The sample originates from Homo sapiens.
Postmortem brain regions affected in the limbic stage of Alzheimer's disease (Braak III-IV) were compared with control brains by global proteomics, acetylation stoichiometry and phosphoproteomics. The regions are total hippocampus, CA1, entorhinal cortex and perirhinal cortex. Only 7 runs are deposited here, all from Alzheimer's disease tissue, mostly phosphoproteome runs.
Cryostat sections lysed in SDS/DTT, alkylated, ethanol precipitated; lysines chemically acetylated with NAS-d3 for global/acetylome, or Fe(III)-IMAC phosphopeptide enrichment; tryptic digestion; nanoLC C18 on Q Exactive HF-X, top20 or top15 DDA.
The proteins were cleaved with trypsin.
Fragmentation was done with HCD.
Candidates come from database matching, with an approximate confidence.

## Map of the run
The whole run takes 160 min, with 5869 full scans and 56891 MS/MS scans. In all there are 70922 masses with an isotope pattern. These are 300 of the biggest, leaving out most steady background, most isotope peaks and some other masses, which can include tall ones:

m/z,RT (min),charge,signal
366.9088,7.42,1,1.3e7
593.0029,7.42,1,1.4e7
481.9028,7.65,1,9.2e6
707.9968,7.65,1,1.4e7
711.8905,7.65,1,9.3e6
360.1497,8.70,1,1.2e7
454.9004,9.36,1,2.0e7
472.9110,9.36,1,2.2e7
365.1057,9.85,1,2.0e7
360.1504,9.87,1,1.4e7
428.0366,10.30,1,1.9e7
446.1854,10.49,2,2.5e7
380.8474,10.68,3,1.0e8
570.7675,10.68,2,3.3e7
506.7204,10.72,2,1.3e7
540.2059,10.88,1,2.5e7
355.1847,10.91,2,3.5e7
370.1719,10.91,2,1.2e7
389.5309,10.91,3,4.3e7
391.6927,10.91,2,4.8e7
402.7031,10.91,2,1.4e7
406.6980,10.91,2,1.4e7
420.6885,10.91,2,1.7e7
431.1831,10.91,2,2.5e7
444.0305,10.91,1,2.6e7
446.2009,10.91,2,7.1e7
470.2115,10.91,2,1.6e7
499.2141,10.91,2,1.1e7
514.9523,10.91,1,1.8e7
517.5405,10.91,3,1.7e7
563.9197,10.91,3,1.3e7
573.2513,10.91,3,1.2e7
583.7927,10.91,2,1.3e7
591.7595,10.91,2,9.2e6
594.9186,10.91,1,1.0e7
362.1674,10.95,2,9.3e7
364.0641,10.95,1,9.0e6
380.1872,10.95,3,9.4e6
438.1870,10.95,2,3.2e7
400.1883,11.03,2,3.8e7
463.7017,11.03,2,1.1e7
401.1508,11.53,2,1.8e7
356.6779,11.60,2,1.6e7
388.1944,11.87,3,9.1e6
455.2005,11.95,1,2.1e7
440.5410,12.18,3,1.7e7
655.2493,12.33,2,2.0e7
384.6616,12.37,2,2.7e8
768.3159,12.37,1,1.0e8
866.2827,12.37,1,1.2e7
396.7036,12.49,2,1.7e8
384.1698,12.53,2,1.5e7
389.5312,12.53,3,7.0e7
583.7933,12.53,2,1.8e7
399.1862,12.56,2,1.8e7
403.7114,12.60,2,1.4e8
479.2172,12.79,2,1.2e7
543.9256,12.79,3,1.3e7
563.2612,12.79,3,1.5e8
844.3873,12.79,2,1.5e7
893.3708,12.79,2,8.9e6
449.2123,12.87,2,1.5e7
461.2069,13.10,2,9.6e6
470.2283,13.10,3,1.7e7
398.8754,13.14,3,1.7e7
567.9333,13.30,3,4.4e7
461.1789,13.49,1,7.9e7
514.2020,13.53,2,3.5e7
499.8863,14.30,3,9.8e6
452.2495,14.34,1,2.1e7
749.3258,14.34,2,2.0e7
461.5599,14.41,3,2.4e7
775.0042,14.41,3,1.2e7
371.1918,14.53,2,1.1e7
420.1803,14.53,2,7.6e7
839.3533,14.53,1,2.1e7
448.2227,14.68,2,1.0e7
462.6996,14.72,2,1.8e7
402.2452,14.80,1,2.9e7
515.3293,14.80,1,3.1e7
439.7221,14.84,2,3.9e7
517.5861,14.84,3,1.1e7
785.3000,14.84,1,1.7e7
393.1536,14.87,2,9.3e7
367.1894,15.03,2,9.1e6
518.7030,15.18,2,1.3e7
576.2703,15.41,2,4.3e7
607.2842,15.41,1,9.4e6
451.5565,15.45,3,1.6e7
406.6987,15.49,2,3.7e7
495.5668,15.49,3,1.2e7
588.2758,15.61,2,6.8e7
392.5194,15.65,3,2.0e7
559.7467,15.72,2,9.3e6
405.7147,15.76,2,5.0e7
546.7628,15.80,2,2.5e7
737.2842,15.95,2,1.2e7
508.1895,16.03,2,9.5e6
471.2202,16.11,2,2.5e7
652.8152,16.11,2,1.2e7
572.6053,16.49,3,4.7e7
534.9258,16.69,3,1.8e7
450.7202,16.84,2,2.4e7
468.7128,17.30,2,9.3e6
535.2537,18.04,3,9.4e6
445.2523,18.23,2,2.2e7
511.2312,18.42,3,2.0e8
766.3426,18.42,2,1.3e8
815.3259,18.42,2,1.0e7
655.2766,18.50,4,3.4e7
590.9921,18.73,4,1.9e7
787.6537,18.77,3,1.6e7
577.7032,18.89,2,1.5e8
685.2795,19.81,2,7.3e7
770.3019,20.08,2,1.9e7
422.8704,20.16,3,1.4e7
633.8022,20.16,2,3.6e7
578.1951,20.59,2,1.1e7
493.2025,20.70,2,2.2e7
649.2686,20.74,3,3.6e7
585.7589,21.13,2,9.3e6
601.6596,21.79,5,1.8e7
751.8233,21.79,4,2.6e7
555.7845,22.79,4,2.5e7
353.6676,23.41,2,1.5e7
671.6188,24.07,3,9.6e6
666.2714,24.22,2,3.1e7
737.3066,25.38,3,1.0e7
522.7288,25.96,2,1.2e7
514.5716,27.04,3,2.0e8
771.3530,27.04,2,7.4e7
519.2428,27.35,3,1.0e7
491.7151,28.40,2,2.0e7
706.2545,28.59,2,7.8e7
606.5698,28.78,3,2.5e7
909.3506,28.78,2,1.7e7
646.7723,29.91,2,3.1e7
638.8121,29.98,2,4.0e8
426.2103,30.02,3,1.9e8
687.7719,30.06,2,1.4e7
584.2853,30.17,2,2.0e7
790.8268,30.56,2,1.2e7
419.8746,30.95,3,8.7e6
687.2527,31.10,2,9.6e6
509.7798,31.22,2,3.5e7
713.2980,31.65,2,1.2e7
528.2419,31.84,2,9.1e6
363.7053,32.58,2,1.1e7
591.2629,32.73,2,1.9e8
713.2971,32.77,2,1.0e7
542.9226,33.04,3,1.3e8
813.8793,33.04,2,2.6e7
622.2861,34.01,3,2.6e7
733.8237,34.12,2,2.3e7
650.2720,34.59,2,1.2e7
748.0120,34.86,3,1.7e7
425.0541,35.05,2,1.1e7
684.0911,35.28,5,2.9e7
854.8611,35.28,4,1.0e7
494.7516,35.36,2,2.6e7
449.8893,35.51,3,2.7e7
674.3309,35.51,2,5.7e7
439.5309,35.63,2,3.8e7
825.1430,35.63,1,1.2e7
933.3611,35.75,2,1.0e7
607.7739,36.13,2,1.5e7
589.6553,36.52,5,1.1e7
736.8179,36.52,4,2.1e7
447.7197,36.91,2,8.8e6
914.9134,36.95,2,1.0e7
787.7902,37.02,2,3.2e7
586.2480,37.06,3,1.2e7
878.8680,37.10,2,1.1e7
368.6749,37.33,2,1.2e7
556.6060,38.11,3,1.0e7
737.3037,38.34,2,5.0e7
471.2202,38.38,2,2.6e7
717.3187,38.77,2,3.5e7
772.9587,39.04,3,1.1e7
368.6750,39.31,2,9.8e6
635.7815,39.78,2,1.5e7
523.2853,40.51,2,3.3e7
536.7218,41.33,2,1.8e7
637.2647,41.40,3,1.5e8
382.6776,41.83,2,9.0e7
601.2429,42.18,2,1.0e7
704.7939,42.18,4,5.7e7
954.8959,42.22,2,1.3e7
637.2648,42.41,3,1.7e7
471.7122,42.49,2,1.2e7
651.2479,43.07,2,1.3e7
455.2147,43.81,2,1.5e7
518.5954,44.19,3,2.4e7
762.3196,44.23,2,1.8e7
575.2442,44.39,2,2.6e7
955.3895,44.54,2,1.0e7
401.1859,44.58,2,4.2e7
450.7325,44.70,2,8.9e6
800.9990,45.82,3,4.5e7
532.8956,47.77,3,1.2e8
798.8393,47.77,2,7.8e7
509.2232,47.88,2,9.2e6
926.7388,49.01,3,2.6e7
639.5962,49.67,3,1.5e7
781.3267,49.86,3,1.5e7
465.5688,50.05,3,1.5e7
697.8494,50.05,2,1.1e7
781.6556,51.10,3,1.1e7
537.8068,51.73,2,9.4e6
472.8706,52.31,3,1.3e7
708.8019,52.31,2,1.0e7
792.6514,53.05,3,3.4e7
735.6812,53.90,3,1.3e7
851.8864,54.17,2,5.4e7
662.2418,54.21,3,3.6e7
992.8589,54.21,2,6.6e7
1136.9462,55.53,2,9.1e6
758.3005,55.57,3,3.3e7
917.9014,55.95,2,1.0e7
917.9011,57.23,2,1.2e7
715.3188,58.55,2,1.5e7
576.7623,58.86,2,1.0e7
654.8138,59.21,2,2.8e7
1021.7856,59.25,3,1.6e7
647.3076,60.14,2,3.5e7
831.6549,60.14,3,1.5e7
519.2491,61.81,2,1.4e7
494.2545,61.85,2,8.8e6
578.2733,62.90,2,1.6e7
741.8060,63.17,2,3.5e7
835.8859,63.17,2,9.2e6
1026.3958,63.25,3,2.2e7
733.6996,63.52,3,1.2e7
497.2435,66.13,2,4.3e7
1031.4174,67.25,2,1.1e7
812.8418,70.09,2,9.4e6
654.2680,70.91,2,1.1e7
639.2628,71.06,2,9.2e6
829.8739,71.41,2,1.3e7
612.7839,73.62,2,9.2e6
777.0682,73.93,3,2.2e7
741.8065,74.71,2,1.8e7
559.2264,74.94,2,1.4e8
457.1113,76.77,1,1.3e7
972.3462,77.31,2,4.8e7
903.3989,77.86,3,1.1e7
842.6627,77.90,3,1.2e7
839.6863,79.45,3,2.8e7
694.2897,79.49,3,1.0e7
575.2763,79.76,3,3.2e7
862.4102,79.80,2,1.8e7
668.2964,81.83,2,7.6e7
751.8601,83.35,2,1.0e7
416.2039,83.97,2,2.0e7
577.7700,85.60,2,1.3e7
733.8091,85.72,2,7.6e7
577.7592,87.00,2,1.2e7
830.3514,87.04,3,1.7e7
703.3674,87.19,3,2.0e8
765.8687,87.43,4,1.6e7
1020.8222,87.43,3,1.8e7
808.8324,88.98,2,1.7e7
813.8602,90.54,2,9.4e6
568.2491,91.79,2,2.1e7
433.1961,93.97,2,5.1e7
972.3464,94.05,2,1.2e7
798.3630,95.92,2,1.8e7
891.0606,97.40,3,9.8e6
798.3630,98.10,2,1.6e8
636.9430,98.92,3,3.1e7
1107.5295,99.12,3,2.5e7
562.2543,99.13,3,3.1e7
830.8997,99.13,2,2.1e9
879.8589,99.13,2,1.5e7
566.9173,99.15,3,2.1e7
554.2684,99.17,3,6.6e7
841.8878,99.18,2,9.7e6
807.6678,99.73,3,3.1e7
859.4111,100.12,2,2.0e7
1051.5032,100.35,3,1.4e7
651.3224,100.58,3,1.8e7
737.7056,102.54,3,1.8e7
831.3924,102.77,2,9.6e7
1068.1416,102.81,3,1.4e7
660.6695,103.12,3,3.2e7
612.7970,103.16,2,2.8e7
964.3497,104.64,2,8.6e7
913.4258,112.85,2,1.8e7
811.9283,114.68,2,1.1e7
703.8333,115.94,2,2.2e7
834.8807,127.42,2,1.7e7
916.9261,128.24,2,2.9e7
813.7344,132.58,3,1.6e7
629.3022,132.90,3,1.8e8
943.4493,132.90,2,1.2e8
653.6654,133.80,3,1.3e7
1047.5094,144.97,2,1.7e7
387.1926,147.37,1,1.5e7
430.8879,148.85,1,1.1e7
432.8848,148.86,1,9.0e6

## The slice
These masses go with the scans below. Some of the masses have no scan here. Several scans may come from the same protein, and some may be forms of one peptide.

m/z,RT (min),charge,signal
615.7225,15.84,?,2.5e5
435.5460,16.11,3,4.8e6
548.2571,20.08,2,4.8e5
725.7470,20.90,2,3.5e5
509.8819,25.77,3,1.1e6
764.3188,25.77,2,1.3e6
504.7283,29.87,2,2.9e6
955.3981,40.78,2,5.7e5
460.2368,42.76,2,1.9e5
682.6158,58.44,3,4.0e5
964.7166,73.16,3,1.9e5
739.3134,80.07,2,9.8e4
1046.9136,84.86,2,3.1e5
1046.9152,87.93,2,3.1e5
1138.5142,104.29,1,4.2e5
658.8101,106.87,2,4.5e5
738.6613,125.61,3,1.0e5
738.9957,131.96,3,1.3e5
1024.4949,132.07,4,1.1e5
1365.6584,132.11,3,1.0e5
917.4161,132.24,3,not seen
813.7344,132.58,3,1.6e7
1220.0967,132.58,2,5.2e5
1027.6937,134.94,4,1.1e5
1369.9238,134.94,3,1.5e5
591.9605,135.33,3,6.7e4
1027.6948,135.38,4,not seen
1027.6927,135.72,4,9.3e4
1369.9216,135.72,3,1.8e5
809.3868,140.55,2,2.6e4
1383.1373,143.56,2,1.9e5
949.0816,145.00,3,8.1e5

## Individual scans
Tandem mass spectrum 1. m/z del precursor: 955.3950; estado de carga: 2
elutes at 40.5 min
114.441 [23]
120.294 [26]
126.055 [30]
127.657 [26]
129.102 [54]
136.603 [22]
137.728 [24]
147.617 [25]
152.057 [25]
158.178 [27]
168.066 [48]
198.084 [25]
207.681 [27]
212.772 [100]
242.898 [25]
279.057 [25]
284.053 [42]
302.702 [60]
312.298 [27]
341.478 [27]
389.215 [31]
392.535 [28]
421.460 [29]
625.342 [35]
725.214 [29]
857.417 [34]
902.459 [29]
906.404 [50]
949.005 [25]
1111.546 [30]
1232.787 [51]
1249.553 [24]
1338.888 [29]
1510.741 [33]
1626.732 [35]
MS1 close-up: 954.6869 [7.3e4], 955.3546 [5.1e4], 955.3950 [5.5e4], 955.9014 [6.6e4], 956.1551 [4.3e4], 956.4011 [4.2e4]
Peak identities: 389.22 -> y3 +VDR; 625.34 -> y5 +VH; 1111.55 -> y9; 906.40 -> precursor-H3PO4++
Proposed peptide: SAKDS[Phospho]DDEEEVVHVDR [35%]; else S[Phospho]AKDSDDEEEVVHVDR [25%]; else something else [40%]
Protein: Syntaxin-1B (STX1B, P61266), if the peptide is right

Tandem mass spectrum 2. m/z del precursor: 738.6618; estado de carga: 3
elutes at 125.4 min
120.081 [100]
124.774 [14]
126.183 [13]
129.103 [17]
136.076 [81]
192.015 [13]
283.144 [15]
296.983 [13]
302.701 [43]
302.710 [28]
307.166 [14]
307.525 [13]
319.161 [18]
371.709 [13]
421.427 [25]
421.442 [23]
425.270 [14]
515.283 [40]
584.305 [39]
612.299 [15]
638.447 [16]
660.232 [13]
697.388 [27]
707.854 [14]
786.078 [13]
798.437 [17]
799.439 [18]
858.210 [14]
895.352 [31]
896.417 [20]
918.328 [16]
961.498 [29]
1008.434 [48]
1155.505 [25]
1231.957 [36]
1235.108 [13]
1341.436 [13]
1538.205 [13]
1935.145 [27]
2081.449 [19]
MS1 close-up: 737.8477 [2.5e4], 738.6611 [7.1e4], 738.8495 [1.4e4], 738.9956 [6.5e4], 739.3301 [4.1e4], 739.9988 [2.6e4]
Peak identities: 319.16 -> y3 +DGK; 515.28 -> y5 +PV; 896.42 -> y8 +TLS[Phospho]; 895.35 -> b7; 1008.43 -> b8 +I; 1155.51 -> b9 +F; 129.10 -> y1-H2O; 584.31 -> y6-H3PO4; 697.39 -> y7-H3PO4; 798.44 -> y8-H3PO4; 961.50 -> y9-H3PO4; 120.08 -> imm(F); 136.08 -> imm(Y)
Proposed peptide: DKPM[Oxidation]YDEIFYTLS[Phospho]PVDGK [90%]
Protein: EH domain-containing protein 3 (EHD3, Q9NZN3)

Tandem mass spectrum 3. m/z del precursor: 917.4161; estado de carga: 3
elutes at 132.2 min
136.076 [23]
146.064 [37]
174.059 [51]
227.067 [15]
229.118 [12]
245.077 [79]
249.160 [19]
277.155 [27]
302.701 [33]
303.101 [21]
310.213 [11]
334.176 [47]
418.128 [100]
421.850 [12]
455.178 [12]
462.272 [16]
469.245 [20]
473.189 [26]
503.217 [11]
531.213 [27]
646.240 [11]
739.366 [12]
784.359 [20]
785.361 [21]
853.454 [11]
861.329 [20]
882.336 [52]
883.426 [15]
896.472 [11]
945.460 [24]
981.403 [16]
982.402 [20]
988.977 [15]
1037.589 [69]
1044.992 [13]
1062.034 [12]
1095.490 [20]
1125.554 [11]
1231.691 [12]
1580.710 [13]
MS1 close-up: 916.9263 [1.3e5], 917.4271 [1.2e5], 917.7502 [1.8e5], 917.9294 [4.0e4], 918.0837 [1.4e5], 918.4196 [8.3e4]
Peak identities: 462.27 -> y4; 1037.59 -> y9; 1580.71 -> y14; 945.46 -> y17++ +PLV; 988.98 -> y18++ +S; 174.06 -> b1 +[Acetyl]-M; 303.10 -> b2 +E; 418.13 -> b3 +D; 531.21 -> b4 +L; 646.24 -> b5 +D; 861.33 -> b7 +QS; 277.16 -> y2-NH3; 896.47 -> y17-H3PO4++; 146.06 -> a1; 503.22 -> a4; 227.07 -> int. ED-H2O; 229.12 -> int. DL; 245.08 -> int. ED; 310.21 -> int. PLV; 473.19 -> int. EDLD
Proposed peptide: [Acetyl]-MEDLDQSPLVSSSDS[Phospho]PPRPQPAFK [65%]; else [Acetyl]-MEDLDQSPLVSSS[Phospho]DSPPRPQPAFK [15%]; else [Acetyl]-MEDLDQSPLVSS[Phospho]SDSPPRPQPAFK [5%]; else something else [15%]
Protein: Reticulon-4 (RTN4, Q9NQC3)

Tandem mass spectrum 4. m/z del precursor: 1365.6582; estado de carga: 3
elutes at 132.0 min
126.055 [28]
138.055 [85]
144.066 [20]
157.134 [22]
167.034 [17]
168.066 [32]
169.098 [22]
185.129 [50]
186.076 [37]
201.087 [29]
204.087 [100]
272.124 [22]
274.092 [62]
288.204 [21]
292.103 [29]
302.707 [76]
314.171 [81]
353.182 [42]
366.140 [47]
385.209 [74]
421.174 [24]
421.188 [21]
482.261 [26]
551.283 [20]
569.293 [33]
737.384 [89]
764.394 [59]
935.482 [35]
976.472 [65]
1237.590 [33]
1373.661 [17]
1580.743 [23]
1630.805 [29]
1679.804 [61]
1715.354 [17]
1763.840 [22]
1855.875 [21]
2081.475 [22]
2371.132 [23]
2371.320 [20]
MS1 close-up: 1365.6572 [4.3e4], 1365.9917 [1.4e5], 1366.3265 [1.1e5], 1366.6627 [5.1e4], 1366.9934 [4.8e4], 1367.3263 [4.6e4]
Peak identities: 288.20 -> y2 +LR; 764.39 -> y6; 976.47 -> y8 +PD; 1580.74 -> y29++; 1679.80 -> y31++ +PT; 1763.84 -> y33++ +PA; 1855.88 -> y35++ +PS; 185.13 -> b2 +LA; 314.17 -> b3 +E; 385.21 -> b4 +A; 482.26 -> b5 +P; 569.29 -> b6 +S; 737.38 -> b8 +PA; 935.48 -> b10 +PT; 1630.81 -> y31-H3PO4++; 551.28 -> b6-H2O; 157.13 -> a2; 169.10 -> int. AP; 201.09 -> int. AE; 272.12 -> int. AEA; 353.18 -> int. APSP
Proposed peptide: LAEAPSPAPTPSPTPVEDLGPQTSTSPGRLS[Phospho]PDFAEELR [40%]; else LAEAPSPAPTPSPTPVEDLGPQTSTS[Phospho]PGRLSPDFAEELR [25%]; else LAEAPSPAPTPSPT[Phospho]PVEDLGPQTSTSPGRLSPDFAEELR [10%]; else LAEAPSPAPTPSPTPVEDLGPQTS[Phospho]TSPGRLSPDFAEELR [5%]; else something else [20%]
Protein: a variant or close relative of Protein scribble homolog (SCRIB, Q14160), if the peptide is right

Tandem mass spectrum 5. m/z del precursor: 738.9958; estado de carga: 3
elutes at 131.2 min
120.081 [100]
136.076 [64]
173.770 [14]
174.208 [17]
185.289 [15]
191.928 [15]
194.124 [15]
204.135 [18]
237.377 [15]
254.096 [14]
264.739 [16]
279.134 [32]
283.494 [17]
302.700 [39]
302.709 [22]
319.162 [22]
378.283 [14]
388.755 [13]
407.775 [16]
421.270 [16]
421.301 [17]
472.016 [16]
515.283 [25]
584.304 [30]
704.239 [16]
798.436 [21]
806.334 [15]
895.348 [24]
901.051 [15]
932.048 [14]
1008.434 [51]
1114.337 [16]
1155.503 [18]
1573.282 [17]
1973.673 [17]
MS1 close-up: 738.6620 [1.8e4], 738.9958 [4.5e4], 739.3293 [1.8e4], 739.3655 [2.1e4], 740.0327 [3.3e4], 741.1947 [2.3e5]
Peak identities: 204.14 -> y2 +GK; 319.16 -> y3 +D; 515.28 -> y5 +PV; 895.35 -> b7; 1008.43 -> b8 +I; 1155.50 -> b9 +F; 584.30 -> y6-H3PO4; 798.44 -> y8-H3PO4; 120.08 -> imm(F); 136.08 -> imm(Y)
Proposed peptide: DKPM[Oxidation]YDEIFYTLS[Phospho]PVDGK picked at isotope +1 [90%]
Protein: EH domain-containing protein 3 (EHD3, Q9NZN3)

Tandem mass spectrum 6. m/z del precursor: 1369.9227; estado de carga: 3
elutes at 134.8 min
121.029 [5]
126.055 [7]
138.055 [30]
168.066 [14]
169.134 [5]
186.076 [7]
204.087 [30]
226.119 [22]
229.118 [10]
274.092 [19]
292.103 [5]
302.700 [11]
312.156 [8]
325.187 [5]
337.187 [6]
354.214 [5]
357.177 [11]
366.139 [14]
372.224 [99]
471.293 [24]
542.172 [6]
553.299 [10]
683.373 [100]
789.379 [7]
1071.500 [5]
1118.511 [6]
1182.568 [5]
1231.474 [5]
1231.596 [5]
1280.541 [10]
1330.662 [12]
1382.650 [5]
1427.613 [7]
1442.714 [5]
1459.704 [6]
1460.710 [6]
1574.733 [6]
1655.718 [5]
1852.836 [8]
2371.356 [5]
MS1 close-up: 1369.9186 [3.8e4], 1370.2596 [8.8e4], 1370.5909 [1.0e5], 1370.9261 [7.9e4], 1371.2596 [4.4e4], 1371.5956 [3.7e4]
Peak identities: 372.22 -> y3 +PQK; 471.29 -> y4 +V; 683.37 -> y6 +PD; 1280.54 -> y11; 1427.61 -> y12 +F; 1655.72 -> y14 +DL; 229.12 -> b2 +VE; 357.18 -> b3 +Q; 553.30 -> b5 +PV; 1118.51 -> b10; 1231.60 -> b11 +L; 1330.66 -> b12 +V; 1459.70 -> b13 +E; 1574.73 -> b14 +D; 354.21 -> y3-H2O; 1182.57 -> y11-H3PO4; 1442.71 -> y13-H3PO4; 226.12 -> int. QP; 312.16 -> int. VPD; 325.19 -> int. QPV; 1460.71 -> b13 M+1
Proposed peptide: VEQPVPDHSELVEDSS[Phospho]PDSEPVDLFSDDS[Phospho]IPDVPQK [35%]; else VEQPVPDHSELVEDSS[Phospho]PDSEPVDLFS[Phospho]DDSIPDVPQK [25%]; else VEQPVPDHSELVEDSSPDS[Phospho]EPVDLFSDDS[Phospho]IPDVPQK [10%]; else VEQPVPDHSELVEDSSPDS[Phospho]EPVDLFS[Phospho]DDSIPDVPQK [5%]; else something else [25%]
Protein: Reticulon-4 (RTN4, Q9NQC3), if the peptide is right

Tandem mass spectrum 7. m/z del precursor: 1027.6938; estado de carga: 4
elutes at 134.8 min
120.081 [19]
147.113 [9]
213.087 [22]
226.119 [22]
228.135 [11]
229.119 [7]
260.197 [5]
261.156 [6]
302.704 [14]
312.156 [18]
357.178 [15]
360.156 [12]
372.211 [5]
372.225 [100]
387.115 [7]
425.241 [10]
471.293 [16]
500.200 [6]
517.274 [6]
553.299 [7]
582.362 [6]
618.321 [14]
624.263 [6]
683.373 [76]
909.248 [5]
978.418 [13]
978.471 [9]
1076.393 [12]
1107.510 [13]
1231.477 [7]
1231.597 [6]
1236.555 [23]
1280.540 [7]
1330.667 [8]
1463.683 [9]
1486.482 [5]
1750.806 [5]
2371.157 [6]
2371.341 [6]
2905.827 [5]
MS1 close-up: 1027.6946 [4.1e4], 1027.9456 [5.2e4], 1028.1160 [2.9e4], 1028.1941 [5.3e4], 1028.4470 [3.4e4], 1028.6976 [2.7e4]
Peak identities: 147.11 -> y1 +K; 372.23 -> y3 +PQ; 471.29 -> y4 +V; 683.37 -> y6 +PD; 1280.54 -> y11; 229.12 -> b2 +VE; 357.18 -> b3 +Q; 553.30 -> b5 +PV; 1231.60 -> b11; 1330.67 -> b12 +V; 213.09 -> int. PD; 226.12 -> int. QP; 312.16 -> int. VPD; 425.24 -> int. PVDL; 120.08 -> imm(F)
Proposed peptide: VEQPVPDHSELVEDSS[Phospho]PDSEPVDLFSDDS[Phospho]IPDVPQK [35%]; else VEQPVPDHSELVEDSS[Phospho]PDSEPVDLFS[Phospho]DDSIPDVPQK [20%]; else VEQPVPDHSELVEDS[Phospho]SPDSEPVDLFSDDS[Phospho]IPDVPQK [10%]; else VEQPVPDHSELVEDSSPDS[Phospho]EPVDLFSDDS[Phospho]IPDVPQK [10%]; else something else [25%]
Protein: Reticulon-4 (RTN4, Q9NQC3), if the peptide is right

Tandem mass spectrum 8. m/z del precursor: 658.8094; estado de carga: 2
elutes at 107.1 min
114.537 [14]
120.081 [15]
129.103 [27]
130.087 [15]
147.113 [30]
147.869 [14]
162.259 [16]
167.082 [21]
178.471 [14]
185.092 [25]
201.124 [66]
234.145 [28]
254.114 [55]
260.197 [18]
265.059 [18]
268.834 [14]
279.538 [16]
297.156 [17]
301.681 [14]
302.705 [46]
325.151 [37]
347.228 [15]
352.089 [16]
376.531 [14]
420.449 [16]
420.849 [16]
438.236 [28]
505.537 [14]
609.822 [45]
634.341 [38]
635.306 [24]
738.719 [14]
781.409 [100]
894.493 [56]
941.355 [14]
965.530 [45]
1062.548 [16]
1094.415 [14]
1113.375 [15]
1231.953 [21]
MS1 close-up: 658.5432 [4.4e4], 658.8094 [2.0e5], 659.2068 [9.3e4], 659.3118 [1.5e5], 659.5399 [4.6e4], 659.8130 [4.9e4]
Peak identities: 147.11 -> y1 +K; 234.15 -> y2 +S; 347.23 -> y3 +L; 634.34 -> y6 +SAE; 781.41 -> y7 +F; 894.49 -> y8 +I; 965.53 -> y9 +A; 265.06 -> b2 +S[Phospho]P; 352.09 -> b3 +S; 129.10 -> y1-H2O; 130.09 -> y1-NH3; 167.08 -> b2-H3PO4; 254.11 -> b3-H3PO4; 325.15 -> b4-H3PO4; 438.24 -> b5-H3PO4; 609.82 -> precursor-H3PO4++; 185.09 -> int. PS; 201.12 -> int. LS; 120.08 -> imm(F)
Proposed peptide: S[Phospho]PSAIFSAELSK [95%]
Protein: Reticulon-4 (RTN4, Q9NQC3)

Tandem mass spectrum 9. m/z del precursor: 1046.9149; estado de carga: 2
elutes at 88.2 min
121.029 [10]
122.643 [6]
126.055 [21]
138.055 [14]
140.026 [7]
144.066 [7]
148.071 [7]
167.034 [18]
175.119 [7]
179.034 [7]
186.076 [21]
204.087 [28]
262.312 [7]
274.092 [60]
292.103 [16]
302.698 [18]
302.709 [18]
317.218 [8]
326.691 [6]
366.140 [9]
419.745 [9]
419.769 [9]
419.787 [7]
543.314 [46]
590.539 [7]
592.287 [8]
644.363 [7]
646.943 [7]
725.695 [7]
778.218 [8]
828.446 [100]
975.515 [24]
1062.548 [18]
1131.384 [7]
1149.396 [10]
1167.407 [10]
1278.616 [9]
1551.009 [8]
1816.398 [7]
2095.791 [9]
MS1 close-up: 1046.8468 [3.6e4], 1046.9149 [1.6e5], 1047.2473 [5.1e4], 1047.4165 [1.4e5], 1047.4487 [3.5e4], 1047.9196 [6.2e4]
Peak identities: 317.22 -> y3 +GIK; 543.31 -> y5 +PE; 644.36 -> y6 +T; 828.45 -> y8 +PS; 975.52 -> y9 +F; 1062.55 -> y10 +S; 1278.62 -> y12 +DT; 1167.41 -> b11-H3PO4
Proposed peptide: DSES[Phospho]SNDDTSFPSTPEGIK [40%]; else DSESS[Phospho]NDDTSFPSTPEGIK [30%]; else DS[Phospho]ESSNDDTSFPSTPEGIK [20%]
Protein: Reticulon-4 (RTN4, Q9NQC3)

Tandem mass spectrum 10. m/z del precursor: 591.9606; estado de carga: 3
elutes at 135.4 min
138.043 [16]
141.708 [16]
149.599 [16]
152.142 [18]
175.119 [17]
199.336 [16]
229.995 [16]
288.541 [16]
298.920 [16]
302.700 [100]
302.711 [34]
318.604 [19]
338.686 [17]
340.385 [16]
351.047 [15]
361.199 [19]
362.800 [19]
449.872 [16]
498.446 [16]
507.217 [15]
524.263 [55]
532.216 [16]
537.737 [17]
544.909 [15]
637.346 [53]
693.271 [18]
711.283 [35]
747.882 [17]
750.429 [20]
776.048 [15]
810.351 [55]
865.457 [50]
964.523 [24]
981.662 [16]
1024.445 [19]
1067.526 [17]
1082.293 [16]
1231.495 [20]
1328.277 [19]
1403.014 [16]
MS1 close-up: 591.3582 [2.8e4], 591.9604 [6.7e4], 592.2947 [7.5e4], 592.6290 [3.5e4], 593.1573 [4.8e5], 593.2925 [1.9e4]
Peak identities: 175.12 -> y1 +R; 361.20 -> y2 +W; 524.26 -> y3 +Y; 637.35 -> y4 +L; 750.43 -> y5 +L; 865.46 -> y6 +D; 964.52 -> y7 +V; 711.28 -> b7; 810.35 -> b8 +V; 1024.45 -> b10 +VD; 693.27 -> b7-H2O
Proposed peptide: RGS[Phospho]SGSVVVDLLYWR [40%]; else RGSS[Phospho]GSVVVDLLYWR [40%]; else RGSSGS[Phospho]VVVDLLYWR [15%]
Protein: a variant or close relative of Reticulon-4 (RTN4, Q9NQC3)

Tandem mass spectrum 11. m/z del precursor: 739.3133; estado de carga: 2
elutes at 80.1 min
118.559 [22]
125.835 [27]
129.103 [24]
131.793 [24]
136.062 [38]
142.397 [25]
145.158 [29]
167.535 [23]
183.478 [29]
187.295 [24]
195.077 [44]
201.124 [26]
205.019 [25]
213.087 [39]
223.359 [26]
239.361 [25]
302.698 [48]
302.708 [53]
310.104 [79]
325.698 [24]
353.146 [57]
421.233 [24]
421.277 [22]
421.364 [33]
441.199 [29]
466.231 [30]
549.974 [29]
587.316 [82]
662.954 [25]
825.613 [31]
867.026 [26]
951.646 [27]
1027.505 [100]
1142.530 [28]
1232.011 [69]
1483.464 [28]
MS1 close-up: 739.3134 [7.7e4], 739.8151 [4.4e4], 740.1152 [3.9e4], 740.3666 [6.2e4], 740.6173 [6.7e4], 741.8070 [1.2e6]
Peak identities: 587.32 -> y5; 1027.51 -> y9; 1142.53 -> y10 +D; 353.15 -> b4-H3PO4; 441.20 -> int. DPDL
Proposed peptide: AS[Phospho]PDPDLDPDLSR [90%]
Protein: 2-(3-amino-3-carboxypropyl)histidine synthase subunit 2 (DPH2, Q9BQC3)

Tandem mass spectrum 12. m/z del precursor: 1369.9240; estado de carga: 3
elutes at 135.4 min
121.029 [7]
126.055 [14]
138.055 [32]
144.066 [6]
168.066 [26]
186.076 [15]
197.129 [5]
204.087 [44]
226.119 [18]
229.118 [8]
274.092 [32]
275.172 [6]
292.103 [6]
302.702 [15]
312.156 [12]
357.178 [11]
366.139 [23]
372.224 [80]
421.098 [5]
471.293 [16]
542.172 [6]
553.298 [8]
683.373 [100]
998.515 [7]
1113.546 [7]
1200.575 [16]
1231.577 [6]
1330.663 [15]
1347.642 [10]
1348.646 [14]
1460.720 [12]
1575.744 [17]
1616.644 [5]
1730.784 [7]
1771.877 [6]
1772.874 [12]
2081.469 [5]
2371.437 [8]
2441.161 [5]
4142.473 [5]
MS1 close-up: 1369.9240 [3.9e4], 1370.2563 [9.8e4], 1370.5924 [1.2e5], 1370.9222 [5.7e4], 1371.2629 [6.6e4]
Peak identities: 275.17 -> y2 +QK; 372.22 -> y3 +P; 471.29 -> y4 +V; 683.37 -> y6 +PD; 998.52 -> y9 +DSI; 1113.55 -> y10 +D; 1200.58 -> y11 +S; 1347.64 -> y12 +F; 1460.72 -> y13 +L; 1575.74 -> y14 +D; 1771.88 -> y16 +PV; 229.12 -> b2 +VE; 357.18 -> b3 +Q; 553.30 -> b5 +PV; 1330.66 -> b12; 1730.78 -> b16-H3PO4; 197.13 -> int. PV; 226.12 -> int. QP; 312.16 -> int. VPD; 1348.65 -> y12 M+1; 1772.87 -> y16 M+1
Proposed peptide: VEQPVPDHSELVEDSS[Phospho]PDS[Phospho]EPVDLFSDDSIPDVPQK [65%]; else VEQPVPDHSELVEDS[Phospho]SPDS[Phospho]EPVDLFSDDSIPDVPQK [15%]; else VEQPVPDHSELVEDS[Phospho]S[Phospho]PDSEPVDLFSDDSIPDVPQK [10%]
Protein: Reticulon-4 (RTN4, Q9NQC3)

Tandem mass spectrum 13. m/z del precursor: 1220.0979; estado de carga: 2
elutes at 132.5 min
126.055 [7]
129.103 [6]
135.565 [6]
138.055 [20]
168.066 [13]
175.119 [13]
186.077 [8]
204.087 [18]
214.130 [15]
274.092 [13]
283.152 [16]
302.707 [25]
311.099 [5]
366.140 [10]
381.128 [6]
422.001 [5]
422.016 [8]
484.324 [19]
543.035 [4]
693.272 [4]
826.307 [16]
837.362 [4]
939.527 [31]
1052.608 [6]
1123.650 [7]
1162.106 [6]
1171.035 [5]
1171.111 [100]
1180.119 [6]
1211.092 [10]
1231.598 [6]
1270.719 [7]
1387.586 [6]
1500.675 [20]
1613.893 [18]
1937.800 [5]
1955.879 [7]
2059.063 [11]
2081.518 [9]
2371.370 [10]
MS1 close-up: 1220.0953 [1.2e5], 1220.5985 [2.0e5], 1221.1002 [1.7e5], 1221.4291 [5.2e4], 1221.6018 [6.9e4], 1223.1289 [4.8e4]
Peak identities: 175.12 -> y1 +R; 484.32 -> y4 +PVI; 939.53 -> y9; 1052.61 -> y10 +L; 1123.65 -> y11 +A; 1270.72 -> y12 +F; 1613.89 -> y15 +ETL; 2059.06 -> y20; 214.13 -> b2 +RG; 381.13 -> b3 +S[Phospho]; 826.31 -> b8; 1387.59 -> b13; 1500.68 -> b14 +L; 1955.88 -> b19; 283.15 -> b3-H3PO4; 693.27 -> b7-H2O; 1171.11 -> precursor-H3PO4++; 1211.09 -> precursor-H2O++
Proposed peptide: RGS[Phospho]SGSVDETLFALPAASEPVIR [85%]; else something else [15%]
Protein: Reticulon-4 (RTN4, Q9NQC3)

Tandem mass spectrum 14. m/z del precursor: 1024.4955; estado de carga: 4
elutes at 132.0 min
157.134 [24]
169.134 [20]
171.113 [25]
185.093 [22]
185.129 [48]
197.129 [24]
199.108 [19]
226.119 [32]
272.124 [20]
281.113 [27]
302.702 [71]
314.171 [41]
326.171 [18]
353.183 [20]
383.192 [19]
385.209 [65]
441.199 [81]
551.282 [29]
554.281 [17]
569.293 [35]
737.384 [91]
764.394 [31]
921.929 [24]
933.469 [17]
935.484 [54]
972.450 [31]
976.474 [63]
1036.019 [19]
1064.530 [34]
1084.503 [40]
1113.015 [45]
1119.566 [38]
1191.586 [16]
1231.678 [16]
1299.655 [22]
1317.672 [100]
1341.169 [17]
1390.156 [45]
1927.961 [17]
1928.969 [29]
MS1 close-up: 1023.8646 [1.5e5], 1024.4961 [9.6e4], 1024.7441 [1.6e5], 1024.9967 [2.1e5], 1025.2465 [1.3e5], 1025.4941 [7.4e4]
Peak identities: 764.39 -> y6; 976.47 -> y8 +PD; 1084.50 -> y19++; 1113.02 -> y20++ +G; 185.13 -> b2 +LA; 314.17 -> b3 +E; 385.21 -> b4 +A; 569.29 -> b6 +PS; 737.38 -> b8 +PA; 935.48 -> b10 +PT; 1119.57 -> b12 +PS; 1317.67 -> b14 +PT; 1927.96 -> b20; 551.28 -> b6-H2O; 1299.66 -> b14-H2O; 157.13 -> a2; 169.13 -> int. PV-CO; 171.11 -> int. LG; 185.09 -> int. PS; 197.13 -> int. PV; 199.11 -> int. PT; 226.12 -> int. PQ; 272.12 -> int. AEA; 326.17 -> int. PVE; 353.18 -> int. APSP; 383.19 -> int. PTPS; 441.20 -> int. PVED; 554.28 -> int. PVEDL; 1928.97 -> b20 M+1
Proposed peptide: LAEAPSPAPTPSPTPVEDLGPQTSTS[Phospho]PGRLSPDFAEELR [35%]; else LAEAPSPAPTPSPTPVEDLGPQTS[Phospho]TSPGRLSPDFAEELR [20%]; else LAEAPSPAPTPSPTPVEDLGPQTSTSPGRLS[Phospho]PDFAEELR [15%]; else LAEAPSPAPTPSPTPVEDLGPQTST[Phospho]SPGRLSPDFAEELR [10%]; else something else [20%]
Protein: a variant or close relative of Protein scribble homolog (SCRIB, Q14160), if the peptide is right

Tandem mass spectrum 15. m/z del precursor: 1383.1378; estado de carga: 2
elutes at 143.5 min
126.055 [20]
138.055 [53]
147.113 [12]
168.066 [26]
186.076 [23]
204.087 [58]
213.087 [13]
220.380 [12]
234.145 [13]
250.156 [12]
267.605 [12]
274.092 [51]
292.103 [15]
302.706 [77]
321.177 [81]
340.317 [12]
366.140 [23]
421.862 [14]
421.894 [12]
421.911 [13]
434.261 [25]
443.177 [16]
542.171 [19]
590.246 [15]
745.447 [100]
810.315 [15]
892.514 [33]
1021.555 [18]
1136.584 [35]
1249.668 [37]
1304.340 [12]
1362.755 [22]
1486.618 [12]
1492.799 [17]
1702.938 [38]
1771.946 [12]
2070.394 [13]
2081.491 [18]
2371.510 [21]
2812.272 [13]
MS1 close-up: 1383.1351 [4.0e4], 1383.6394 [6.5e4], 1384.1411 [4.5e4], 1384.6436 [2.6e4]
Peak identities: 147.11 -> y1 +K; 234.15 -> y2 +S; 321.18 -> y3 +S; 434.26 -> y4 +I; 745.45 -> y7 +PTL; 892.51 -> y8 +F; 1021.56 -> y9 +E; 1136.58 -> y10 +D; 1249.67 -> y11 +I; 1362.76 -> y12 +I; 810.32 -> b7; 213.09 -> b2-H2O; 443.18 -> b4-H2O; 590.25 -> b5-H2O
Proposed peptide: ETETFSDSS[Phospho]PIEIIDEFPTLISSK [70%]; else ETETFSDS[Phospho]SPIEIIDEFPTLISSK [15%]
Protein: Reticulon-4 (RTN4, Q9NQC3)

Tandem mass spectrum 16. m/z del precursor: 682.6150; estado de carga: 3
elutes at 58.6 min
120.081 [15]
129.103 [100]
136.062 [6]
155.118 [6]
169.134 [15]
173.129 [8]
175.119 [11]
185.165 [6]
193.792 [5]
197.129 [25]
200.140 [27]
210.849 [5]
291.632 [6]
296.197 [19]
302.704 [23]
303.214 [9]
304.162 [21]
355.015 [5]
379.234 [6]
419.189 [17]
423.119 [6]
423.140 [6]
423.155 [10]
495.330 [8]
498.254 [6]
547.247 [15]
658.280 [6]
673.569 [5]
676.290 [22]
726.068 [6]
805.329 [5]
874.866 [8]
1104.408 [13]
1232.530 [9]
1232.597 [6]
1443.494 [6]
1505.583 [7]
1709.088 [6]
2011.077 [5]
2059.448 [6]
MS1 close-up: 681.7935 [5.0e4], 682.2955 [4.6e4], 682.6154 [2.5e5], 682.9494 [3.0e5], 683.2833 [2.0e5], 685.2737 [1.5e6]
Peak identities: 175.12 -> y1 +R; 304.16 -> y2 +E; 419.19 -> y3 +D; 547.25 -> y4 +Q; 676.29 -> y5 +E; 805.33 -> y6 +E; 200.14 -> b2 +AK; 495.33 -> b5 +PVV; 658.28 -> y5-H2O; 1104.41 -> y9-H3PO4; 874.87 -> y15-H3PO4++; 379.23 -> b4-NH3; 296.20 -> int. PVV; 498.25 -> int. PVVSD; 120.08 -> imm(F)
Proposed peptide: AKPVVSDFDS[Phospho]DEEQDER [90%]; else AKPVVS[Phospho]DFDSDEEQDER [5%]
Protein: SWI/SNF-related matrix-associated actin-dependent regulator of chromatin subfamily A member 2 (SMARCA2, P51531)

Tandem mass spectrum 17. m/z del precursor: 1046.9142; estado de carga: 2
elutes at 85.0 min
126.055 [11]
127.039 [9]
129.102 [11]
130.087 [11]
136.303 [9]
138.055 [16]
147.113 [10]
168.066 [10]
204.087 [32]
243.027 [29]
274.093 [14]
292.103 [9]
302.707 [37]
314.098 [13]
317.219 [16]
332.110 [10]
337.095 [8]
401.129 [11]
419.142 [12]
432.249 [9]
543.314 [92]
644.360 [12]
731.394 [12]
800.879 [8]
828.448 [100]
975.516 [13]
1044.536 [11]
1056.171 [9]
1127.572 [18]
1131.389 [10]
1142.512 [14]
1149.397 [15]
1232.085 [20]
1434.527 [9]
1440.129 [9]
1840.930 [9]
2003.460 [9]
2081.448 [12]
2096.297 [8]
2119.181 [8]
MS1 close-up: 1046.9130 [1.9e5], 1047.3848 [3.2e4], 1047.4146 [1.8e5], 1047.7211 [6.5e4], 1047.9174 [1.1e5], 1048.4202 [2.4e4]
Peak identities: 147.11 -> y1 +K; 317.22 -> y3 +GI; 543.31 -> y5 +PE; 644.36 -> y6 +T; 731.39 -> y7 +S; 828.45 -> y8 +P; 975.52 -> y9 +F; 1142.51 -> y10 +S[Phospho]; 332.11 -> b3 +DSE; 419.14 -> b4 +S; 129.10 -> y1-H2O; 130.09 -> y1-NH3; 1044.54 -> y10-H3PO4; 314.10 -> b3-H2O; 401.13 -> b4-H2O
Proposed peptide: DSESSNDDTS[Phospho]FPSTPEGIK [95%]
Protein: Reticulon-4 (RTN4, Q9NQC3)

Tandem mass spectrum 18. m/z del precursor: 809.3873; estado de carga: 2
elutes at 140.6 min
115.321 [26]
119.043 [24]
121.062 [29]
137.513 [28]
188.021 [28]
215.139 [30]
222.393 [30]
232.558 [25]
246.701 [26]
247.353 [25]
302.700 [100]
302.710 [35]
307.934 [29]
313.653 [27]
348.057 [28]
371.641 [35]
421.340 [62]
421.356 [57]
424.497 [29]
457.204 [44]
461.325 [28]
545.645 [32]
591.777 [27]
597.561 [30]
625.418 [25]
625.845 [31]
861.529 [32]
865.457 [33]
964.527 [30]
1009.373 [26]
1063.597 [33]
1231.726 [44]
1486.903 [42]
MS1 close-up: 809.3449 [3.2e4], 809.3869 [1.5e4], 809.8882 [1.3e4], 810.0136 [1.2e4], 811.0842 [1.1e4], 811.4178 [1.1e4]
Peak identities: 865.46 -> y6; 964.53 -> y7 +V; 1063.60 -> y8 +V; 457.20 -> b6-H3PO4
Proposed peptide: GSSGS[Phospho]VVVDLLYWR [50%]; else GSS[Phospho]GSVVVDLLYWR [5%]; else something else [45%]
Protein: a variant or close relative of Reticulon-4 (RTN4, Q9NQC3), if the peptide is right

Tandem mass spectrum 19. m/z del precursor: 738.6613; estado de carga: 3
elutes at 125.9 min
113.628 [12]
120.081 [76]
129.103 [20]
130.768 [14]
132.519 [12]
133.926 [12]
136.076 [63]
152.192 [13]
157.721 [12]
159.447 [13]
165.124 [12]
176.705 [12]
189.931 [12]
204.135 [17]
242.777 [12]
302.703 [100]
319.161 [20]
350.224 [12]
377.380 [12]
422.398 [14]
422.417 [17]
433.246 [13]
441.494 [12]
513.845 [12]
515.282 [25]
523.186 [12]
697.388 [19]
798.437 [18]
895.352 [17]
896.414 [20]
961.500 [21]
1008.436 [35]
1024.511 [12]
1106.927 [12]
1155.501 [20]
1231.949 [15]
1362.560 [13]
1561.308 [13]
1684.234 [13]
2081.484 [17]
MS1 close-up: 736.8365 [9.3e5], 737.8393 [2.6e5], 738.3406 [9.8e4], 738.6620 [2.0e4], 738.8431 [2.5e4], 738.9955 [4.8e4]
Same precursor as scan 2. Recurring here: that scan's b7, b8, b9, y3, y5 and y8.
Peak identities: 204.14 -> y2 +GK; 319.16 -> y3 +D; 515.28 -> y5 +PV; 896.41 -> y8 +TLS[Phospho]; 895.35 -> b7; 1008.44 -> b8 +I; 1155.50 -> b9 +F; 129.10 -> y1-H2O; 697.39 -> y7-H3PO4; 798.44 -> y8-H3PO4; 961.50 -> y9-H3PO4; 523.19 -> int. PM[Oxidation]YD; 120.08 -> imm(F); 136.08 -> imm(Y)
Proposed peptide: DKPM[Oxidation]YDEIFYTLS[Phospho]PVDGK [90%]
Protein: EH domain-containing protein 3 (EHD3, Q9NZN3)

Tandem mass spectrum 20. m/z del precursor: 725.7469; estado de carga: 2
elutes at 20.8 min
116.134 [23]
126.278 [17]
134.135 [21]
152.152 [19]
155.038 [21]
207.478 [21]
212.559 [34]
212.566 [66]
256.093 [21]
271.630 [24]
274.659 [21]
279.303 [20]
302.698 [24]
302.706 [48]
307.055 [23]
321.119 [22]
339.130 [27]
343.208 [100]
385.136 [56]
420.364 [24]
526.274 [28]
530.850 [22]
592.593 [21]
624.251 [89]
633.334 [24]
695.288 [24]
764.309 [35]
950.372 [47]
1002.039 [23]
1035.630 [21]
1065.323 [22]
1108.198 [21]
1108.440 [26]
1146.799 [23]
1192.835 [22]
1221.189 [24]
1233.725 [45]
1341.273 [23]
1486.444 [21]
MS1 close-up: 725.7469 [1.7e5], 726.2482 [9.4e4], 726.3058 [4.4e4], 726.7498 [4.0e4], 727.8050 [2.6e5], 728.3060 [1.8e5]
Peak identities: 343.21 -> y3 +PAR; 624.25 -> y6 +GGS[Phospho]; 695.29 -> y7 +A; 526.27 -> y6-H3PO4; 764.31 -> y8-H3PO4; 950.37 -> y10-H3PO4; 1108.44 -> y12-H3PO4; 385.14 -> b4-H2O
Proposed peptide: EDGTGES[Phospho]AGGS[Phospho]PAR [90%]
Protein: Syntaphilin (SNPH, O15079)

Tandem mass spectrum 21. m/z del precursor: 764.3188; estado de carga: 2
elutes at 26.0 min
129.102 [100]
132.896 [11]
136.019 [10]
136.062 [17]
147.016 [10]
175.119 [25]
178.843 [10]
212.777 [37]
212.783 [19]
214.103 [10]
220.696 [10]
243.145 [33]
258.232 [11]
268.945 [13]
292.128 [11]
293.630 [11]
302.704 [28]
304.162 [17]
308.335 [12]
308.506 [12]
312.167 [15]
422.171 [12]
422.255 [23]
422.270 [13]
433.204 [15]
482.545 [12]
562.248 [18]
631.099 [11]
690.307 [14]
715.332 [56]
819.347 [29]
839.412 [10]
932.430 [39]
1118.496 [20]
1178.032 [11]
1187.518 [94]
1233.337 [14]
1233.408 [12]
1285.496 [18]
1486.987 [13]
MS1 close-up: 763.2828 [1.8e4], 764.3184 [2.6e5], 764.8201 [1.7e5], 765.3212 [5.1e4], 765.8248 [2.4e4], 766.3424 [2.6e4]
Peak identities: 175.12 -> y1 +R; 304.16 -> y2 +E; 433.20 -> y3 +E; 562.25 -> y4 +E; 690.31 -> y5 +Q; 819.35 -> y6 +E; 932.43 -> y7 +L; 1118.50 -> y9 +GE; 1285.50 -> y10 +S[Phospho]; 243.15 -> b3 +GGK; 1187.52 -> y10-H3PO4; 312.17 -> b4-H3PO4; 715.33 -> precursor-H3PO4++
Proposed peptide: GGKS[Phospho]GELEQEEER [99%]
Protein: Chromogranin-A (CHGA, P10645)

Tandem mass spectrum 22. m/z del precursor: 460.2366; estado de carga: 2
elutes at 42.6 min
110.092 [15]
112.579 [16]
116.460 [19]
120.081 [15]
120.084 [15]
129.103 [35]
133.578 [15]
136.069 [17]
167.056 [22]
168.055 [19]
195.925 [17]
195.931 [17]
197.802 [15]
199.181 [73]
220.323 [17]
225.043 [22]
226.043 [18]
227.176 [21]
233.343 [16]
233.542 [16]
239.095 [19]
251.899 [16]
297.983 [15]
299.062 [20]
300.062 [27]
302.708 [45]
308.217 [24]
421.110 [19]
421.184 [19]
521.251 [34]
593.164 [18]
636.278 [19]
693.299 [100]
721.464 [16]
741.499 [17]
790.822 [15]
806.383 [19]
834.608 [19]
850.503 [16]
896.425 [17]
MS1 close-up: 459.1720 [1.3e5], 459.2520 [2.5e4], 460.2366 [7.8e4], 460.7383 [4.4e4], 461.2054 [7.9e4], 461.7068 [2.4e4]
Peak identities: 521.25 -> y4; 636.28 -> y5 +D; 693.30 -> y6 +G; 806.38 -> y7 +L; 227.18 -> b2 +LL; 199.18 -> a2
Proposed peptide: LLGDVSC[Carbamidomethyl]R [99%]
Protein: G-protein coupled receptor 37-like 1 (GPR37L1, O60883)

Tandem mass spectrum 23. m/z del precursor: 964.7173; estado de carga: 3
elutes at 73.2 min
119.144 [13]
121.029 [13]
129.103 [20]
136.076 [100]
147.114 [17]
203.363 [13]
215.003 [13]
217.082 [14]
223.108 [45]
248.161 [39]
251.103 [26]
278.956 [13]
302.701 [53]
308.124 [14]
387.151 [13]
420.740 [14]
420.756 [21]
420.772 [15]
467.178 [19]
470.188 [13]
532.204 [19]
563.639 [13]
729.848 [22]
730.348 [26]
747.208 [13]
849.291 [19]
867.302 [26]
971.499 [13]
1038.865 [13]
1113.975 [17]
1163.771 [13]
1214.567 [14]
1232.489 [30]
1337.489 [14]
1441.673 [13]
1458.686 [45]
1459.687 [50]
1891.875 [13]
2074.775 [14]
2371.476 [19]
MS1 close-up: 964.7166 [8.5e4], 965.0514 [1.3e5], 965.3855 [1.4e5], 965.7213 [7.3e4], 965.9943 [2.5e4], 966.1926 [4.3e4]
Peak identities: 147.11 -> y1 +K; 248.16 -> y2 +T; 1214.57 -> y10; 1458.69 -> y12 +PF; 729.85 -> y12++; 251.10 -> b2 +YS; 467.18 -> b4 +DT; 129.10 -> y1-H2O; 1441.67 -> y12-NH3; 1113.98 -> y19-H3PO4++; 867.30 -> b8-H3PO4; 223.11 -> a2; 217.08 -> int. DT; 470.19 -> int. PENE; 136.08 -> imm(Y); 730.35 -> y12++ M+1; 1459.69 -> y12 M+1
Proposed peptide: YSDTTDS[Phospho]DPENEPFDEDQHTQITK [85%]; else something else [15%]
Protein: Phosphatidylinositol 3,4,5-trisphosphate 3-phosphatase and dual-specificity protein phosphatase PTEN (PTEN, P60484)

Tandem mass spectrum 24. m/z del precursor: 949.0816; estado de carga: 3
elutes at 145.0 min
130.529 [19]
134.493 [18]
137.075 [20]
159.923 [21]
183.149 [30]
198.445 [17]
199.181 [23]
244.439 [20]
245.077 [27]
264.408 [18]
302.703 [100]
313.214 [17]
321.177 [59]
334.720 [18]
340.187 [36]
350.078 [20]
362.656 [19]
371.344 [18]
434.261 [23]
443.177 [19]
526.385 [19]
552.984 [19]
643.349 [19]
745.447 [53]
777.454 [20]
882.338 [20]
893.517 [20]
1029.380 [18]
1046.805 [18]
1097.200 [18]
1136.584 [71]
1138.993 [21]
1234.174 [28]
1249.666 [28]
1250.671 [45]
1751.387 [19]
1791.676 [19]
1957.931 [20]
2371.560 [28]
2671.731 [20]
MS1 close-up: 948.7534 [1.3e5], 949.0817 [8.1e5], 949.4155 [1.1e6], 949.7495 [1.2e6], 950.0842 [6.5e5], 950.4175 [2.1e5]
Peak identities: 321.18 -> y3 +SSK; 434.26 -> y4 +I; 745.45 -> y7 +PTL; 1136.58 -> y10 +DEF; 1249.67 -> y11 +I; 443.18 -> b4-H2O; 340.19 -> int. PIE
Proposed peptide: ETETFSDS[Phospho]S[Phospho]PIEIIDEFPTLISSK [15%]; else ETETFS[Phospho]DSS[Phospho]PIEIIDEFPTLISSK [10%]; else ETET[Phospho]FSDSS[Phospho]PIEIIDEFPTLISSK [10%]; else ET[Phospho]ETFSDSS[Phospho]PIEIIDEFPTLISSK [10%]; else something else [55%]
Protein: Reticulon-4 (RTN4, Q9NQC3), if the peptide is right

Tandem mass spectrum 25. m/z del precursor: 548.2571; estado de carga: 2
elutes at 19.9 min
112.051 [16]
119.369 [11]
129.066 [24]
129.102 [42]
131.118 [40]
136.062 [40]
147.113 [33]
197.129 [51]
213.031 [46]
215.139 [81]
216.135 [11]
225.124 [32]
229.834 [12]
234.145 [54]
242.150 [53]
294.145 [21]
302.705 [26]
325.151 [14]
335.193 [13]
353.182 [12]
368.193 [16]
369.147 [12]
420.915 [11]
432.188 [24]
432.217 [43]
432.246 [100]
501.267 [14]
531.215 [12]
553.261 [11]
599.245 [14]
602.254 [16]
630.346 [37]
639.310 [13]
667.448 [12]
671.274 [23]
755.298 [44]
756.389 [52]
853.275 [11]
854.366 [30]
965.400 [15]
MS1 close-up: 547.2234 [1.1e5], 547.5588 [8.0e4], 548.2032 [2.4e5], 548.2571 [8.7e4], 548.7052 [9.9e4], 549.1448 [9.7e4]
Peak identities: 147.11 -> y1 +K; 234.15 -> y2 +S; 335.19 -> y3 +T; 432.25 -> y4 +P; 630.35 -> y6 +PT; 854.37 -> y8 +GS[Phospho]; 242.15 -> b2 +LQ; 129.10 -> y1-H2O; 216.14 -> y2-H2O; 756.39 -> y8-H3PO4; 965.40 -> y9-NH3; 225.12 -> b2-NH3; 368.19 -> b4-H3PO4
Proposed peptide: LQGS[Phospho]PTPTSK [99%]
Protein: Caskin-1 (CASKIN1, Q8WXD9)

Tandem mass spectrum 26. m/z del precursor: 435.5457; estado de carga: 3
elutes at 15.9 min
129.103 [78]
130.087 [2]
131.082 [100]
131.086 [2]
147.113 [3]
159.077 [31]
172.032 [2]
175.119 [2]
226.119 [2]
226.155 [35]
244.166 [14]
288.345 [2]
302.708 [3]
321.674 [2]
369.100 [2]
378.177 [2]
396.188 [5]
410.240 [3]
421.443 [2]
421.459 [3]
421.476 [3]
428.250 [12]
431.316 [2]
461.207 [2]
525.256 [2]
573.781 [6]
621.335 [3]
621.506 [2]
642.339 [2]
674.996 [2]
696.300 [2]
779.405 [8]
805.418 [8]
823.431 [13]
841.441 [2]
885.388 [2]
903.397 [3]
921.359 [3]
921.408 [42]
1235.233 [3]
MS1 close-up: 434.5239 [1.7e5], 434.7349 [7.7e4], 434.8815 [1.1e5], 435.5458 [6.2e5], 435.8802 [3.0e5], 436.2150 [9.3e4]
Peak identities: 147.11 -> y1 +K; 244.17 -> y2 +P; 428.25 -> y4 +PS; 696.30 -> y6 +TS[Phospho]; 921.41 -> y8 +PQ; 461.21 -> y8++; 525.26 -> y9++ +K; 573.78 -> y10++ +P; 159.08 -> b2 +SA; 129.10 -> y1-H2O; 130.09 -> y1-NH3; 226.16 -> y2-H2O; 410.24 -> y4-H2O; 823.43 -> y8-H3PO4; 903.40 -> y8-H2O; 779.41 -> b8-H3PO4; 131.08 -> a2; 226.12 -> int. PQ
Proposed peptide: SAPKPQTS[Phospho]PSPK [65%]; else SAPKPQT[Phospho]SPSPK [35%]
Protein: Adenylyl cyclase-associated protein 1 (CAP1, Q01518)

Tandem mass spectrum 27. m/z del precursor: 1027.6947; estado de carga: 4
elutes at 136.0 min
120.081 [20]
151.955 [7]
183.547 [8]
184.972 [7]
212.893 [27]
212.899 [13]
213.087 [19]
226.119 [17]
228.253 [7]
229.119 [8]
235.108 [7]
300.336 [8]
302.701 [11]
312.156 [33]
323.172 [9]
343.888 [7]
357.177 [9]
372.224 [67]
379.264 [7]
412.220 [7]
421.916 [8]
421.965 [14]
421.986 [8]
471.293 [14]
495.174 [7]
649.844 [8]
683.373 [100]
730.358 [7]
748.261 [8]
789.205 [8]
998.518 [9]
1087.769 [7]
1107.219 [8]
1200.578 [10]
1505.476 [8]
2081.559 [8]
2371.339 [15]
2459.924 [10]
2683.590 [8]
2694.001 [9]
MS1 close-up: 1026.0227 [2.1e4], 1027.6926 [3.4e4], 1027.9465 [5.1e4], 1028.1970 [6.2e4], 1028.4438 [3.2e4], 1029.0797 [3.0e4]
Peak identities: 372.22 -> y3 +PQK; 471.29 -> y4 +V; 683.37 -> y6 +PD; 998.52 -> y9 +DSI; 1200.58 -> y11 +SD; 229.12 -> b2 +VE; 357.18 -> b3 +Q; 730.36 -> b13++; 213.09 -> int. PD; 226.12 -> int. QP; 235.11 -> int. FS; 312.16 -> int. VPD; 120.08 -> imm(F)
Proposed peptide: VEQPVPDHSELVEDSS[Phospho]PDS[Phospho]EPVDLFSDDSIPDVPQK [25%]; else VEQPVPDHSELVEDS[Phospho]S[Phospho]PDSEPVDLFSDDSIPDVPQK [20%]; else VEQPVPDHS[Phospho]ELVEDSS[Phospho]PDSEPVDLFSDDSIPDVPQK [5%]; else VEQPVPDHSELVEDS[Phospho]SPDS[Phospho]EPVDLFSDDSIPDVPQK [5%]; else something else [45%]
Protein: Reticulon-4 (RTN4, Q9NQC3), if the peptide is right

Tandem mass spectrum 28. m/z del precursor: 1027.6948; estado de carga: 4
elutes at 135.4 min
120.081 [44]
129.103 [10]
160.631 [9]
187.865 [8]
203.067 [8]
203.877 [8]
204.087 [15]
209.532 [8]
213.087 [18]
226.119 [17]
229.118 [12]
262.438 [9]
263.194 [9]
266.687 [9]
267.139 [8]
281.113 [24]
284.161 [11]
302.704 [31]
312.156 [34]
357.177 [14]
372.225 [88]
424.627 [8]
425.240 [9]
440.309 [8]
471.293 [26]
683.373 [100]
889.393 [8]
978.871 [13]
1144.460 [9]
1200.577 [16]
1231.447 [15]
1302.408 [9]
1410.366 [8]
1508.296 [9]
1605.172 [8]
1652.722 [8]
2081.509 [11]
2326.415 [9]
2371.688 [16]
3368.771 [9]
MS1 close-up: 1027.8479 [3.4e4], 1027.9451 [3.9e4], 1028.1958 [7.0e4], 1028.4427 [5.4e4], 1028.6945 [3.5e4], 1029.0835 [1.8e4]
Peak identities: 372.23 -> y3 +PQK; 471.29 -> y4 +V; 683.37 -> y6 +PD; 1200.58 -> y11; 229.12 -> b2 +VE; 357.18 -> b3 +Q; 129.10 -> y1-H2O; 203.07 -> int. DS; 213.09 -> int. PD; 226.12 -> int. QP; 312.16 -> int. VPD; 425.24 -> int. PVDL; 120.08 -> imm(F)
Proposed peptide: VEQPVPDHS[Phospho]ELVEDSS[Phospho]PDSEPVDLFSDDSIPDVPQK [20%]; else VEQPVPDHSELVEDSS[Phospho]PDS[Phospho]EPVDLFSDDSIPDVPQK [10%]; else VEQPVPDHSELVEDS[Phospho]S[Phospho]PDSEPVDLFSDDSIPDVPQK [10%]; else VEQPVPDHS[Phospho]ELVEDSSPDS[Phospho]EPVDLFSDDSIPDVPQK [5%]; else something else [55%]
Protein: Reticulon-4 (RTN4, Q9NQC3), if the peptide is right

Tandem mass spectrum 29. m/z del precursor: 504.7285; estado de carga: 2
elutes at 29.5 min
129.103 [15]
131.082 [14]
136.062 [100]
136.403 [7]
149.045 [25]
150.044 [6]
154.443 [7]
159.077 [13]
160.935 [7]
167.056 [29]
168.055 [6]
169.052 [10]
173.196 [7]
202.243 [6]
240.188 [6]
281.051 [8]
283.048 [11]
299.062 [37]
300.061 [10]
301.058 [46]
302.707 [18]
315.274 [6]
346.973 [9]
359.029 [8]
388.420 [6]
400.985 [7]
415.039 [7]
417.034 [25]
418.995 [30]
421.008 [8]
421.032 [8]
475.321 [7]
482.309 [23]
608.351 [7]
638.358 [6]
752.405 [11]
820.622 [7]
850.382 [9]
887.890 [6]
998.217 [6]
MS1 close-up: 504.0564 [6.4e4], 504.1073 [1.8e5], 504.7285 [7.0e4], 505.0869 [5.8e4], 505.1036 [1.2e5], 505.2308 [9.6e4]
Peak identities: 482.31 -> y4; 850.38 -> y8; 159.08 -> b2 +TG; 608.35 -> y6-H3PO4; 752.41 -> y8-H3PO4; 131.08 -> a2
Proposed peptide: TGGSGS[Phospho]PPLR [85%]; else something else [15%]
Protein: AP-4 complex accessory subunit RUSC2 (RUSC2, Q8N2Y8)

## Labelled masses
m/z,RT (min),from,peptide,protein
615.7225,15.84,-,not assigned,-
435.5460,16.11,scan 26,SAPKPQTS[Phospho]PSPK (site uncertain),CAP1
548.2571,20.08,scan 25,LQGS[Phospho]PTPTSK,CASKIN1
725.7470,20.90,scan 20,EDGTGES[Phospho]AGGS[Phospho]PAR,SNPH
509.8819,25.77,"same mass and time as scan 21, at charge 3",GGKS[Phospho]GELEQEEER,CHGA
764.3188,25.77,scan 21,GGKS[Phospho]GELEQEEER,CHGA
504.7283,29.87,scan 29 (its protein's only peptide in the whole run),TGGSGS[Phospho]PPLR,RUSC2 (rests on one peptide)
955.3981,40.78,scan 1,SAKDS[Phospho]DDEEEVVHVDR (only a guess),"STX1B, if the peptide is right"
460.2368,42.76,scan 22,LLGDVSC[Carbamidomethyl]R,GPR37L1
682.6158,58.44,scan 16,AKPVVSDFDS[Phospho]DEEQDER (site uncertain),SMARCA2
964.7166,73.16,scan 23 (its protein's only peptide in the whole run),YSDTTDS[Phospho]DPENEPFDEDQHTQITK,PTEN (rests on one peptide)
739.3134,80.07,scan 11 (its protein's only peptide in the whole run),AS[Phospho]PDPDLDPDLSR,DPH2 (rests on one peptide)
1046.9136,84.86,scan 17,DSESSNDDTS[Phospho]FPSTPEGIK,RTN4
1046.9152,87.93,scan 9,DSES[Phospho]SNDDTSFPSTPEGIK (site uncertain),RTN4
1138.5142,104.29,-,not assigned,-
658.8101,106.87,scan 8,S[Phospho]PSAIFSAELSK,RTN4
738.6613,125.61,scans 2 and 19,DKPM[Oxidation]YDEIFYTLS[Phospho]PVDGK,EHD3
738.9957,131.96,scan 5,DKPM[Oxidation]YDEIFYTLS[Phospho]PVDGK picked at isotope +1,EHD3
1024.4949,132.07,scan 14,LAEAPSPAPTPSPTPVEDLGPQTSTS[Phospho]PGRLSPDFAEELR (only a guess),"a variant or close relative of SCRIB, if the peptide is right"
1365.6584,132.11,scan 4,LAEAPSPAPTPSPTPVEDLGPQTSTSPGRLS[Phospho]PDFAEELR (only a guess),"a variant or close relative of SCRIB, if the peptide is right"
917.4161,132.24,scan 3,[Acetyl]-MEDLDQSPLVSSSDS[Phospho]PPRPQPAFK (site uncertain),RTN4
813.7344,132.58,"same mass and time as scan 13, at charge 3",RGS[Phospho]SGSVDETLFALPAASEPVIR,RTN4
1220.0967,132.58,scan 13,RGS[Phospho]SGSVDETLFALPAASEPVIR,RTN4
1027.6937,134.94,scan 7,VEQPVPDHSELVEDSS[Phospho]PDSEPVDLFSDDS[Phospho]IPDVPQK (only a guess),"RTN4, if the peptide is right"
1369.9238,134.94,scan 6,VEQPVPDHSELVEDSS[Phospho]PDSEPVDLFSDDS[Phospho]IPDVPQK (only a guess),"RTN4, if the peptide is right"
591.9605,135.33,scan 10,RGS[Phospho]SGSVVVDLLYWR (site uncertain),a variant or close relative of RTN4
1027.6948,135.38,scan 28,VEQPVPDHS[Phospho]ELVEDSS[Phospho]PDSEPVDLFSDDSIPDVPQK (only a guess),"RTN4, if the peptide is right"
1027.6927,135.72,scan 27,VEQPVPDHSELVEDSS[Phospho]PDS[Phospho]EPVDLFSDDSIPDVPQK (only a guess),"RTN4, if the peptide is right"
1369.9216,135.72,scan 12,VEQPVPDHSELVEDSS[Phospho]PDS[Phospho]EPVDLFSDDSIPDVPQK (site uncertain),RTN4
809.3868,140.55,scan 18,GSSGS[Phospho]VVVDLLYWR (only a guess),"a variant or close relative of RTN4, if the peptide is right"
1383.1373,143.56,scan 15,ETETFSDSS[Phospho]PIEIIDEFPTLISSK (site uncertain),RTN4
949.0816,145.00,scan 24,ETETFSDS[Phospho]S[Phospho]PIEIIDEFPTLISSK (only a guess),"RTN4, if the peptide is right"

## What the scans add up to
- Scans 3, 8, 9, 10, 12, 13, 15 and 17: 7 peptides of Reticulon-4 (RTN4, Q9NQC3) or of its close relatives. Scans 6, 7, 18, 24, 27 and 28 may belong here too.